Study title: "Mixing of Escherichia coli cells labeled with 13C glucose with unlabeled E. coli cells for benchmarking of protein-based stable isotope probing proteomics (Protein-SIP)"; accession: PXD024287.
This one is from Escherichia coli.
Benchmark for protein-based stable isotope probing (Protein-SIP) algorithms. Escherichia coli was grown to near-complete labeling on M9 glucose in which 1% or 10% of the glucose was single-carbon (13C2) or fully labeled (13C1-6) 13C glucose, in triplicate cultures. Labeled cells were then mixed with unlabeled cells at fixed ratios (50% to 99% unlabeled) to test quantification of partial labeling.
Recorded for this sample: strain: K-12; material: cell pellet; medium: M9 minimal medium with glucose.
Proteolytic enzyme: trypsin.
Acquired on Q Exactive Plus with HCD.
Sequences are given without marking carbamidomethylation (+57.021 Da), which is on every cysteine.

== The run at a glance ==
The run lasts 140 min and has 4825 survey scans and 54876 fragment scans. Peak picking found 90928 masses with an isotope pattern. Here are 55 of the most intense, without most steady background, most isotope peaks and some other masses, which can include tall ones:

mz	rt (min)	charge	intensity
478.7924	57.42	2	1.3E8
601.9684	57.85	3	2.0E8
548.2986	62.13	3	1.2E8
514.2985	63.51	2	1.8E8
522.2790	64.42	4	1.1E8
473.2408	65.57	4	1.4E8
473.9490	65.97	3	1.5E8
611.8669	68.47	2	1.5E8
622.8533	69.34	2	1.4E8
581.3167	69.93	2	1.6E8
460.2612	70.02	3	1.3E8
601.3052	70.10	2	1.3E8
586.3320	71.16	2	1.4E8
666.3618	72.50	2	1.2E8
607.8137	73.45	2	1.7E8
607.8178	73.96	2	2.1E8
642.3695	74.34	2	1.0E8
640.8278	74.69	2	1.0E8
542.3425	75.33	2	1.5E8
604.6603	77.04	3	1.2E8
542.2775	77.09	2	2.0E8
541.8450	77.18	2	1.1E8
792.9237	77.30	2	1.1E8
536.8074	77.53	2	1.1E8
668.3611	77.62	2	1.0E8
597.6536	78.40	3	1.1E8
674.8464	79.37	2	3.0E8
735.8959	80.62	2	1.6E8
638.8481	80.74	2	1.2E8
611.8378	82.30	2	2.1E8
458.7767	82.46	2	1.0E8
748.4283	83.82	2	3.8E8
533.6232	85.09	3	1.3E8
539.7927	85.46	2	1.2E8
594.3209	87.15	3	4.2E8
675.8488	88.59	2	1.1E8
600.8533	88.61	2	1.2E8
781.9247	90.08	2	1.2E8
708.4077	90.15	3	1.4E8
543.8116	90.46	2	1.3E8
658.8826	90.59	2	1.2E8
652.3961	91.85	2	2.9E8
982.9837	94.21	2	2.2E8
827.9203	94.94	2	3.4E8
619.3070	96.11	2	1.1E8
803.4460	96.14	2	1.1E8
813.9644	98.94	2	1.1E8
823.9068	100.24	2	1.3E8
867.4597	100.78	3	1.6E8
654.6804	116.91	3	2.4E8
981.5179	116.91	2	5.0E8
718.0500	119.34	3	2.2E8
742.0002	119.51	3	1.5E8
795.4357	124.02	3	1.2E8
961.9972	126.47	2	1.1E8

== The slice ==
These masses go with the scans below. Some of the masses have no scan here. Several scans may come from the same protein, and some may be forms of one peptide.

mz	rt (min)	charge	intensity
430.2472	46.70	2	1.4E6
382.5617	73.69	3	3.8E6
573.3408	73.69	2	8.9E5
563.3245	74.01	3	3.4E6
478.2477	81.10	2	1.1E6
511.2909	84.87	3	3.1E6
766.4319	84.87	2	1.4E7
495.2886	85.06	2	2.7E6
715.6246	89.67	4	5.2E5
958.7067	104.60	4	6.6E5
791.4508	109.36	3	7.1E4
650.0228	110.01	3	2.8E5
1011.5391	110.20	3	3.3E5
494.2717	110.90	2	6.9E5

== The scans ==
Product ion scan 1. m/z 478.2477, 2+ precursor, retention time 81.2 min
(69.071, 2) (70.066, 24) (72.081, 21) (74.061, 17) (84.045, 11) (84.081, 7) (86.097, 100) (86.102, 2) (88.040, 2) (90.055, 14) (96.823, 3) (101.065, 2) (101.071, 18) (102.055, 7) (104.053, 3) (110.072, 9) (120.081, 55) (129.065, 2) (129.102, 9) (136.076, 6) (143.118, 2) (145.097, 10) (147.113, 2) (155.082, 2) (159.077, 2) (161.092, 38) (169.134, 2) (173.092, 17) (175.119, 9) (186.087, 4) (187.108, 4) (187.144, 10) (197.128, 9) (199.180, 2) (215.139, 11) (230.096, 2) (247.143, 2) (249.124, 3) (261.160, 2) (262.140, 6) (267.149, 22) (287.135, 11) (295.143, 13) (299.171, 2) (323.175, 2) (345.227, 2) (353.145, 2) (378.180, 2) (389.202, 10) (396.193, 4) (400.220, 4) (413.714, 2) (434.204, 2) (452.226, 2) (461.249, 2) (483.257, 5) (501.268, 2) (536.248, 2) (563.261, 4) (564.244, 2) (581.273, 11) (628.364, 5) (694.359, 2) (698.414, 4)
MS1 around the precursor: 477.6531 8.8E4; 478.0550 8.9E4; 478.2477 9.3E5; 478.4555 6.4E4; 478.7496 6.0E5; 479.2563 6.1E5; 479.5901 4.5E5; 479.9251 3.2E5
What each peak is: no assignments
Best match: no reliable match

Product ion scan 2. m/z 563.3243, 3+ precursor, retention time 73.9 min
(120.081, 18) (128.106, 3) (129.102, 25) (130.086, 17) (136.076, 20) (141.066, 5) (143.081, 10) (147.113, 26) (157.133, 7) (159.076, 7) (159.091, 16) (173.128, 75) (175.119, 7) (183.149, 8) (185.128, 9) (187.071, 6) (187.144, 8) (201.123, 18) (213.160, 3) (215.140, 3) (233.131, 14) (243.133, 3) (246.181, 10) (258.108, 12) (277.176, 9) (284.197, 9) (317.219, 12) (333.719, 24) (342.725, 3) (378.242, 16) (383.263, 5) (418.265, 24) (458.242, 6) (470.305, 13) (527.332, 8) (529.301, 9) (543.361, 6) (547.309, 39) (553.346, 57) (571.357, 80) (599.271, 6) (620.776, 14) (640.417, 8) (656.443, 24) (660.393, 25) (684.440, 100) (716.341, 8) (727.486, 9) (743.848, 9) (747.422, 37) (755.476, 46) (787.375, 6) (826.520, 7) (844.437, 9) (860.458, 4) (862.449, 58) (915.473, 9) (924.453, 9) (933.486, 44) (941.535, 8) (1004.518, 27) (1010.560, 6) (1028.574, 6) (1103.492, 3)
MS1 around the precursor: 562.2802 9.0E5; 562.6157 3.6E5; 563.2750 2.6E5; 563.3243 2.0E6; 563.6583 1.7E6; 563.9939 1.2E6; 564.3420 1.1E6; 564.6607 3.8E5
What each peak is: b2-NH3²⁺ 120.08 | y1-H2O 129.10 | y1-NH3 130.09 | int AA 143.08 | y1 147.11 | int IA-CO 157.13 | int AD-CO 159.08 | int IA 185.13 | int AD 187.07 | int TI-CO 187.14 | y4-NH3²⁺ 201.12 | int TI 215.14 | int IE 243.13 | y2 246.18 | int AAD 258.11 | b5-H2O²⁺ 277.18 | y3 317.22 | b6-H2O²⁺ 333.72 | b6²⁺ 342.73 | b7²⁺ 378.24 | y4 418.27 | y9-H2O²⁺ 458.24 | b4 470.31 | y5-H2O 529.30 | a5 543.36 | y5 547.31 | b5-H2O 553.35 | b5 571.36 | a6 656.44 | y6 660.39 | b6 684.44 | a7 727.49 | y7 747.42 | b7 755.48 | b8 826.52 | y8-H2O 844.44 | y8 862.45 | y9-H2O 915.47 | y9 933.49 | b9 941.54 | y10 1004.52 | b10-H2O 1010.56 | b10 1028.57
Best match: RVTITIAADSIETAVK (firm)

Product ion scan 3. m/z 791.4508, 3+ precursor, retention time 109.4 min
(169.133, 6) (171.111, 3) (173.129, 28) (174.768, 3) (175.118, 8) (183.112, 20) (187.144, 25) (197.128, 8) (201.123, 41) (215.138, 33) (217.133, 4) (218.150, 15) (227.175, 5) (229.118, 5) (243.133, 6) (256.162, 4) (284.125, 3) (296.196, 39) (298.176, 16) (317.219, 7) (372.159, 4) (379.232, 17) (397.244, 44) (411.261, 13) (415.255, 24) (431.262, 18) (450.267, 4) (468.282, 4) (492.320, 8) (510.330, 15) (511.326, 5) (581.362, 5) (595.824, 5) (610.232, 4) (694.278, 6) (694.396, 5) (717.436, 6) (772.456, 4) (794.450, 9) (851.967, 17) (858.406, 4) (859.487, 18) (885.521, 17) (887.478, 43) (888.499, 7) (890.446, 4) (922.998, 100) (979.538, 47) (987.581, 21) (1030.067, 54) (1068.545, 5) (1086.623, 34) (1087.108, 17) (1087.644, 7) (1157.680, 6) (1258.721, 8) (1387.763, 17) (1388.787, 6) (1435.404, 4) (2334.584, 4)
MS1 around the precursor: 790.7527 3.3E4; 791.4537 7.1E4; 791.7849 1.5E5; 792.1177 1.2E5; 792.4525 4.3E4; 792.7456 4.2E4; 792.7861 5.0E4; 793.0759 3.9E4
What each peak is: int AV 171.11 | a2 173.13 | b2-H2O 183.11 | int TI-CO 187.14 | int TI-H2O 197.13 | b2 201.12 | int TI 215.14 | y2 218.15 | int IE 243.13 | b3-H2O 296.20 | y3 317.22 | b4-H2O 397.24 | b4 415.26 | y4 431.26 | b5-H2O 510.33 | b6-H2O 581.36 | y13²⁺ 694.40 | y7 772.46 | y15²⁺ 794.45 | y16²⁺ 851.97 | y8 859.49 | y17²⁺ 887.48 | y18²⁺ 923.00 | y19²⁺ 979.54 | y9 987.58 | y20²⁺ 1030.07 | y21²⁺ 1086.62 | y11 1157.68 | y12 1258.72 | y13 1387.76
Best match: VTITIAADSIETAVKSELVNVAK (firm)

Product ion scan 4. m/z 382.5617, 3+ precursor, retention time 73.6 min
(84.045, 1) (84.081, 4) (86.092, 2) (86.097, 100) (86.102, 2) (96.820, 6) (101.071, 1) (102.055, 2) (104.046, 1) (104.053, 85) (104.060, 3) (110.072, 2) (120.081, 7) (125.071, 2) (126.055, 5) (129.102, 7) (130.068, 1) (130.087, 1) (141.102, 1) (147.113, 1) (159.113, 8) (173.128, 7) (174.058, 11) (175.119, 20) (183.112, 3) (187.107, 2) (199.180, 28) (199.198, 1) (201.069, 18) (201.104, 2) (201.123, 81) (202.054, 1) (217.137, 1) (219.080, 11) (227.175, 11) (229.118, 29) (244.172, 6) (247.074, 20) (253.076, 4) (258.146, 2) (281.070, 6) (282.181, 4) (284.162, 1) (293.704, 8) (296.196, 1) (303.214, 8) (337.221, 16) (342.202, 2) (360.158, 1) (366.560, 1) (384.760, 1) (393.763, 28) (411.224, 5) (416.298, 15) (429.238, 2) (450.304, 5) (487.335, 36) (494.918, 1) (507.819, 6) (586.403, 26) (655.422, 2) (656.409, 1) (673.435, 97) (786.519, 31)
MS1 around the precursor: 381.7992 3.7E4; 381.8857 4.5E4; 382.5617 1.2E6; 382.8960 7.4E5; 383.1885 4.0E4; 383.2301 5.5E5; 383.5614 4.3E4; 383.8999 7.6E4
What each peak is: imm. K-NH3 84.08 | imm. L/I 86.10 | imm. M 104.05 | int SV-CO 159.11 | int IS-CO 173.13 | y1 175.12 | int IS-H2O 183.11 | int SV 187.11 | int II-CO 199.18 | int IS 201.12 | a2 219.08 | int II 227.18 | int DI 229.12 | y4²⁺ 244.17 | b2 247.07 | int SVA 258.15 | y5²⁺ 293.70 | y2 303.21 | y6²⁺ 337.22 | int DII 342.20 | b3 360.16 | y7-H2O²⁺ 384.76 | y7²⁺ 393.76 | y3 416.30 | y8²⁺ 450.30 | y4 487.34 | y9²⁺ 507.82 | y5 586.40 | y6-H2O 655.42 | y6-NH3 656.41 | y6 673.44 | y7 786.52
Best match: MDIISVALKR (firm)

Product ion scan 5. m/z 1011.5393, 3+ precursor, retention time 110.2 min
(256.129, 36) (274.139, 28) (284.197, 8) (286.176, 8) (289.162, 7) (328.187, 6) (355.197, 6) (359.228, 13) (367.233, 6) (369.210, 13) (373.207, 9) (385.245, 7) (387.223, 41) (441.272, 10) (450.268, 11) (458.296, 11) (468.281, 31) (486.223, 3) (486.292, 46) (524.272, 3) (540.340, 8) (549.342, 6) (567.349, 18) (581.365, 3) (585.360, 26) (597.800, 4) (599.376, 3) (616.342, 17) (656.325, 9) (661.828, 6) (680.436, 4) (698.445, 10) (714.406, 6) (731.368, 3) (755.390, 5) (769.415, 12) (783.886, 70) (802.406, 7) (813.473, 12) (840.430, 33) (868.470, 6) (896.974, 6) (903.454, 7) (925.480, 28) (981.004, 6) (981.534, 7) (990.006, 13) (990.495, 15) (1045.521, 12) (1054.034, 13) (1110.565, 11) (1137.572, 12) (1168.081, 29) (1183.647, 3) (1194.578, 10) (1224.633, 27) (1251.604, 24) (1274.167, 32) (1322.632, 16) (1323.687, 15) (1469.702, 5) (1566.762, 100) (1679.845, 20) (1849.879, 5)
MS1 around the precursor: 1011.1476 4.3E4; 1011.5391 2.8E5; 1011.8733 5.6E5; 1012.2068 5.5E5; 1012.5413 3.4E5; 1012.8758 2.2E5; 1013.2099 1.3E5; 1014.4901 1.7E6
What each peak is: b3-H2O 256.13 | b3 274.14 | int ALV 284.20 | int TAL 286.18 | y2 289.16 | int VID 328.19 | a4 359.23 | b4-H2O 369.21 | int TALV 385.25 | b4 387.22 | int VIDL 441.27 | a5 458.30 | b5-H2O 468.28 | int DLQE 486.22 | b5 486.29 | b6-H2O 567.35 | b6 585.36 | y11²⁺ 597.80 | y5 616.34 | y13²⁺ 661.83 | b7-H2O 680.44 | b7 698.45 | y6 731.37 | y15²⁺ 783.89 | y7 802.41 | b8 813.47 | y16²⁺ 840.43 | y17²⁺ 896.97 | y8 903.45 | y18²⁺ 925.48 | y19-H2O²⁺ 981.00 | y19²⁺ 990.01 | y20-NH3²⁺ 1045.52 | y20²⁺ 1054.03 | y21²⁺ 1110.57 | y10 1137.57 | y22²⁺ 1168.08 | b11 1183.65 | y11 1194.58 | y23²⁺ 1224.63 | y12 1251.60 | y24²⁺ 1274.17 | y13 1322.63 | y25²⁺ 1323.69 | y14 1469.70 | y15 1566.76 | y16 1679.85
Best match: TTALVVIDLQEGILPFAGGPHTADEVVNR (firm)

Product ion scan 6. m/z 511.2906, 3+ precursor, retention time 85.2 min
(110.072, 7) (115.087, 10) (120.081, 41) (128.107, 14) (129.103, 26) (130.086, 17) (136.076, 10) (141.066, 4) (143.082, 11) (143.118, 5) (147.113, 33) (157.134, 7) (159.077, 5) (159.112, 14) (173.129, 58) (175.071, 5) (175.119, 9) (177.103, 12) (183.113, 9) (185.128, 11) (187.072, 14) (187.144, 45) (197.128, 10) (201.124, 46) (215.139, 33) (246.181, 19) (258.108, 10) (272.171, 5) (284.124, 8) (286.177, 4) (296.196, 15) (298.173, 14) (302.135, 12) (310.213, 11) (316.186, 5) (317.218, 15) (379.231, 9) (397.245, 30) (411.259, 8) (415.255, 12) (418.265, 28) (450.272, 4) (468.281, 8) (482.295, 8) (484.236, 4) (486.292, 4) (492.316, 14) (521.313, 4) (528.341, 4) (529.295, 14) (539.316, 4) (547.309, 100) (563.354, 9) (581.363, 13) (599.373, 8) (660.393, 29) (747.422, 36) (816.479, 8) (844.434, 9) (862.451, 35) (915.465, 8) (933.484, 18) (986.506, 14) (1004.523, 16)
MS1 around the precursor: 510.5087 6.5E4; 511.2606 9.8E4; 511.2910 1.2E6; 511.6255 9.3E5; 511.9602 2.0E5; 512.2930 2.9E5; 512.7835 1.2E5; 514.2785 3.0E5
Compared with scan 2, this peptide measures about 156.10 Da lighter. Recurring here: scan 2's y3, y4, y5, y6, y7, y8, y9 and y10. Moved by the same mass: scan 2's b5 to 415.26 (b4 here), b6 to 528.34 (b5 here), b7 to 599.37 (b6 here).
What each peak is: int AA-CO 115.09 | y1-H2O 129.10 | y1-NH3 130.09 | int AA 143.08 | y1 147.11 | int IA-CO 157.13 | int AD-CO 159.08 | y3²⁺ 159.11 | a2 173.13 | b2-H2O 183.11 | int IA 185.13 | int AD 187.07 | int TI-CO 187.14 | int TI-H2O 197.13 | b2 201.12 | int TI 215.14 | y2 246.18 | int AAD 258.11 | int ETA-H2O 284.12 | int TIA 286.18 | b3-H2O 296.20 | int TIT-H2O 298.17 | int ETA 302.14 | int TIT 316.19 | y3 317.22 | b4-H2O 397.25 | b4 415.26 | y4 418.27 | b5 528.34 | y5-H2O 529.30 | y5 547.31 | b6-H2O 581.36 | b6 599.37 | y6 660.39 | y7 747.42 | y8-H2O 844.43 | y8 862.45 | y9 933.48 | y10-H2O 986.51 | y10 1004.52
Best match: VTITIAADSIETAVK (firm)

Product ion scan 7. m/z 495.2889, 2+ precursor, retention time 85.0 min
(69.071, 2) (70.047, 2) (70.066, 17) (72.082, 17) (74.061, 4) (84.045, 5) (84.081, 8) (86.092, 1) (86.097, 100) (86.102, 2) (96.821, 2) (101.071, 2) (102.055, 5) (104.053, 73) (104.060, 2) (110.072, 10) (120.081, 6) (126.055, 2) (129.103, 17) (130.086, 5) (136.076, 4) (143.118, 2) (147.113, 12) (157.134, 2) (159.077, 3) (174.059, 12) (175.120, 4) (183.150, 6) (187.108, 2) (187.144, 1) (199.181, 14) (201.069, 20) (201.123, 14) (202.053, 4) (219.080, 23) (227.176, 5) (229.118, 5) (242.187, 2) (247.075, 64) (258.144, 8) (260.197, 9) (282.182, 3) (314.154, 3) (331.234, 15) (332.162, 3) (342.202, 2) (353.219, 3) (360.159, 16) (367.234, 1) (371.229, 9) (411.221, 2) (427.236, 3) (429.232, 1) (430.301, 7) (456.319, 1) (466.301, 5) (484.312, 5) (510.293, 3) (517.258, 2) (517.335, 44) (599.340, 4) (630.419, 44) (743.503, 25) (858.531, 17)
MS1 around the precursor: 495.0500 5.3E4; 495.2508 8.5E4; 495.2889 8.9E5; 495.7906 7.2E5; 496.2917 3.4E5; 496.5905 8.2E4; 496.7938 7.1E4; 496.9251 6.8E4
Compared with scan 4, the neutral mass is about 156.10 Da lighter. Recurring here: scan 4's b2 and b3. Moved by the same mass: scan 4's y2 to 147.11 (y1 here), y3 to 260.20 (y2 here), y4 to 331.23 (y3 here), y5 to 430.30 (y4 here), y6 to 517.34 (y5 here).
What each peak is: imm. V 72.08 | imm. K-NH3 84.08 | imm. L/I 86.10 | imm. M 104.05 | y1-H2O 129.10 | y1-NH3 130.09 | y1 147.11 | int SV 187.11 | int II-CO 199.18 | int IS 201.12 | a2 219.08 | int II 227.18 | int DI 229.12 | y2-H2O 242.19 | b2 247.08 | int SVA 258.14 | y2 260.20 | y3 331.23 | a3 332.16 | int DII 342.20 | b3 360.16 | int ISVA 371.23 | int DIIS 429.23 | y4 430.30 | y5 517.34 | y6 630.42 | y7 743.50 | y8 858.53
Best match: MDIISVALK (firm)

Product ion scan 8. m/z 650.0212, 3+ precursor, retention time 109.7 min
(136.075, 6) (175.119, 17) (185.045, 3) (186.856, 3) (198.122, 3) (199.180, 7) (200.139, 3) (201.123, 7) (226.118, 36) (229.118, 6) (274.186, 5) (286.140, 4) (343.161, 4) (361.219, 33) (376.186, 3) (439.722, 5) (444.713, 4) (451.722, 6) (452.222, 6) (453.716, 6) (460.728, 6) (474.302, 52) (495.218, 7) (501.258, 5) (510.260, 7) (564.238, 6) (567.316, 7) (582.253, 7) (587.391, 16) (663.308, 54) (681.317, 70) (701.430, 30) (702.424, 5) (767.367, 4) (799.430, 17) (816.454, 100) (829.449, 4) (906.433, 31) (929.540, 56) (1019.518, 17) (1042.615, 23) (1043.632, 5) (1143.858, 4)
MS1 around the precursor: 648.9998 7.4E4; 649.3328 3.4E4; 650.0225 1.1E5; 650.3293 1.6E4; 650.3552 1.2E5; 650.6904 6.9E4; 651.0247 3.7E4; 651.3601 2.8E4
What each peak is: y1 175.12 | int PQ-CO 198.12 | a2 201.12 | int PQ 226.12 | b2 229.12 | y2 274.19 | int IDN 343.16 | y3 361.22 | b8-H2O²⁺ 444.71 | b8²⁺ 453.72 | y4 474.30 | b4 495.22 | b9-H2O²⁺ 501.26 | b9²⁺ 510.26 | b5-H2O 564.24 | int PQLID 567.32 | b5 582.25 | y5 587.39 | b6-H2O 663.31 | b6 681.32 | y6 701.43 | y7-NH3 799.43 | y7 816.45 | b8 906.43 | y8 929.54 | b9 1019.52 | y9 1042.62
Best match: LDHESVPQLIDNLLSVR (firm)

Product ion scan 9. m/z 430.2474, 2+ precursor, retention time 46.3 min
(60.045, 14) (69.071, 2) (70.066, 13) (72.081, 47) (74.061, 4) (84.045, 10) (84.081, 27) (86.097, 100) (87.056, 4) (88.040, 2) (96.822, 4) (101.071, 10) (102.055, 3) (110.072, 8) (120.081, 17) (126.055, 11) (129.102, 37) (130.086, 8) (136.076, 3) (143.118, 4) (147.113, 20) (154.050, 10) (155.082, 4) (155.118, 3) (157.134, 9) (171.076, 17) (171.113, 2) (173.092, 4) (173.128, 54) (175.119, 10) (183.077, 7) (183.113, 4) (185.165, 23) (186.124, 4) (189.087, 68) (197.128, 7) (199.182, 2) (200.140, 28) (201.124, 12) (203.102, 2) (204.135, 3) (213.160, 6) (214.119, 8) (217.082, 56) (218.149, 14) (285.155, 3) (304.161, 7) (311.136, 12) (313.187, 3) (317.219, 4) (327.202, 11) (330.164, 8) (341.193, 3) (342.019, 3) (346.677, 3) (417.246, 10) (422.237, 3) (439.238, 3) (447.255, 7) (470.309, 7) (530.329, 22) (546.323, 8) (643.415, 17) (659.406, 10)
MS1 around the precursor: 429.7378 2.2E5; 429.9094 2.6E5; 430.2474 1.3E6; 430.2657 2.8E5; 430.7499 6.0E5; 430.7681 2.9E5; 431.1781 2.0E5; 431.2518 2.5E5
What each peak is: a1 60.05 | imm. V 72.08 | imm. E-H2O 84.05 | imm. K-NH3 84.08 | imm. L/I 86.10 | imm. N 87.06 | imm. E 102.06 | y1-H2O 129.10 | y1-NH3 130.09 | int VA-CO 143.12 | y1 147.11 | int VA 171.11 | int LV-CO 185.17 | int VN-CO 186.12 | a2 189.09 | y2-H2O 200.14 | y2-NH3 201.12 | int LV 213.16 | int VN 214.12 | b2 217.08 | y2 218.15 | int NVA 285.16 | int VNV 313.19 | y3 317.22 | int LVN 327.20 | b3 330.16 | y5 530.33 | y6 643.42
Best match: SELVNVAK (firm)

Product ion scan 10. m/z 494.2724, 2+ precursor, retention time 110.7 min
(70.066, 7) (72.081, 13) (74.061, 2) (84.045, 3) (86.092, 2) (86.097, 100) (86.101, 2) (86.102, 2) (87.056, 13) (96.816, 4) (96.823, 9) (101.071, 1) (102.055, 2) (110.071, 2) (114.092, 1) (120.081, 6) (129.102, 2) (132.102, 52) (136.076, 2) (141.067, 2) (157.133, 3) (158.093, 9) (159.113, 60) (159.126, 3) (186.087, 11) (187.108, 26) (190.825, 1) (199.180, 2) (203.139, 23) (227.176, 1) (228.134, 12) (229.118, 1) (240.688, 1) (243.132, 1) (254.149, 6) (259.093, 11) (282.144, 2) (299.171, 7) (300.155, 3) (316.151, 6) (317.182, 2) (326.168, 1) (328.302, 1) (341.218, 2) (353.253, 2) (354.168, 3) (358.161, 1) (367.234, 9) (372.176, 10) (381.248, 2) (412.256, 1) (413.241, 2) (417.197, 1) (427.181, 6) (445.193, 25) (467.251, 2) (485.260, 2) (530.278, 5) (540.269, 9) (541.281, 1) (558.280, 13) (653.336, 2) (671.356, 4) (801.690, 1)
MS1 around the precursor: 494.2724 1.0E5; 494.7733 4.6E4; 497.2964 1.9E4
What each peak is: imm. V 72.08 | imm. E-H2O 84.05 | imm. L/I 86.10 | imm. N 87.06 | imm. E 102.06 | y1-H2O 114.09 | y1 132.10 | int NA-CO 158.09 | a2 159.11 | int NA 186.09 | b2 187.11 | int IL-CO 199.18 | y2 203.14 | int IL 227.18 | int LN 228.13 | int VE 229.12 | int EI 243.13 | int EE 259.09 | y3-H2O 299.17 | y3-NH3 300.16 | b3 316.15 | y3 317.18 | int ILN 341.22 | int EEI-H2O 354.17 | int VEE 358.16 | int EEI 372.18 | y4-H2O 412.26 | y4-NH3 413.24 | a4 417.20 | b4-H2O 427.18 | b4 445.19 | int EEIL 485.26 | a5 530.28 | b5-H2O 540.27 | b5 558.28 | b6 671.36
Best match: SVEEILNAL (firm)

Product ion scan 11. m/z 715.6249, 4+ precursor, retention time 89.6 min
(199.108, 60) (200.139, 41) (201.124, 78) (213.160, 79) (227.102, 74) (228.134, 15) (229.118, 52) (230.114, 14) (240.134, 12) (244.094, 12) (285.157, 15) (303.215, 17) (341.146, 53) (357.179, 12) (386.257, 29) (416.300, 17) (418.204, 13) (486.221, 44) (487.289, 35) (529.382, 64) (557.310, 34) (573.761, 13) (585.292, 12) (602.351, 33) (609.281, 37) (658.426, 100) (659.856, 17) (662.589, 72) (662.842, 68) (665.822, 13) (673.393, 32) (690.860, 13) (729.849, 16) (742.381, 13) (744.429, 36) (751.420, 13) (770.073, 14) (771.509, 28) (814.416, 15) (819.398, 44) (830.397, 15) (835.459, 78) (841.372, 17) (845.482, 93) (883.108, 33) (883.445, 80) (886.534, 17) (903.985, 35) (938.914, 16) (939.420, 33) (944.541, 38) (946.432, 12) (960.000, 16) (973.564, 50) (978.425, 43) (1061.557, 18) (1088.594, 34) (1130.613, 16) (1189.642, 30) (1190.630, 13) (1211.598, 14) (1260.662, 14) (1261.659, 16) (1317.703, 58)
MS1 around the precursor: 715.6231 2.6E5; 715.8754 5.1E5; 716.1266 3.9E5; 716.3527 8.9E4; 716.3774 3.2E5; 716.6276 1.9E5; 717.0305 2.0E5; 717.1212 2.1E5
What each peak is: y3-NH3²⁺ 200.14 | b2 213.16 | int GAT 230.11 | int PAA 240.13 | y2 303.22 | int PEN 341.15 | y6²⁺ 386.26 | y3 416.30 | y8²⁺ 487.29 | y4 529.38 | y16³⁺ 557.31 | y5 658.43 | y23⁴⁺ 662.59 | y23⁴⁺ iso1 662.84 | y24⁴⁺ 690.86 | y14²⁺ 751.42 | y6 771.51 | y16²⁺ 835.46 | y23³⁺ 883.11 | y23³⁺ iso1 883.45 | y7 886.53 | y17²⁺ 903.99 | y8 973.56 | y9 1088.59 | y10 1189.64 | y11 1260.66 | y11 iso1 1261.66 | y12 1317.70
Best match: VLPENWWQHPAALGATDSDIEIIKR (firm)

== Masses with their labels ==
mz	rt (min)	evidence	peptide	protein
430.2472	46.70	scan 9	SELVNVAK	tig
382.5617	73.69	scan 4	MDIISVALKR	nfsB
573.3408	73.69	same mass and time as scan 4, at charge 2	MDIISVALKR	nfsB
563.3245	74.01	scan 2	RVTITIAADSIETAVK	tig
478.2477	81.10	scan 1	unlabelled	-
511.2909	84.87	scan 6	VTITIAADSIETAVK	tig
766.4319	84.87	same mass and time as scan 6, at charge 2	VTITIAADSIETAVK	tig
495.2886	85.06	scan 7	MDIISVALK	nfsB
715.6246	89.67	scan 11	VLPENWWQHPAALGATDSDIEIIKR	yecD
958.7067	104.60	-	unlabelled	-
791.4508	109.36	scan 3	VTITIAADSIETAVKSELVNVAK	tig
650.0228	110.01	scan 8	LDHESVPQLIDNLLSVR	fadR
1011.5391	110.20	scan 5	TTALVVIDLQEGILPFAGGPHTADEVVNR	yecD
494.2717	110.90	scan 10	SVEEILNAL	yecD

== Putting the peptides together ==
- Scans 2, 3, 6 and 9: 4 peptides of Trigger factor (tig, P0A851). These scans cover residues 14-37 of its 432 residues.
- Scans 4 and 7: 2 peptides of Oxygen-insensitive NAD(P)H nitroreductase (nfsB, P38489). These scans cover residues 1-10 of its 217 residues.
- Scans 5, 10 and 11: 3 peptides of Uncharacterized isochorismatase family protein YecD (yecD, P0ADI8). These scans cover residues 8-36, 78-102 and 180-188 of its 188 residues.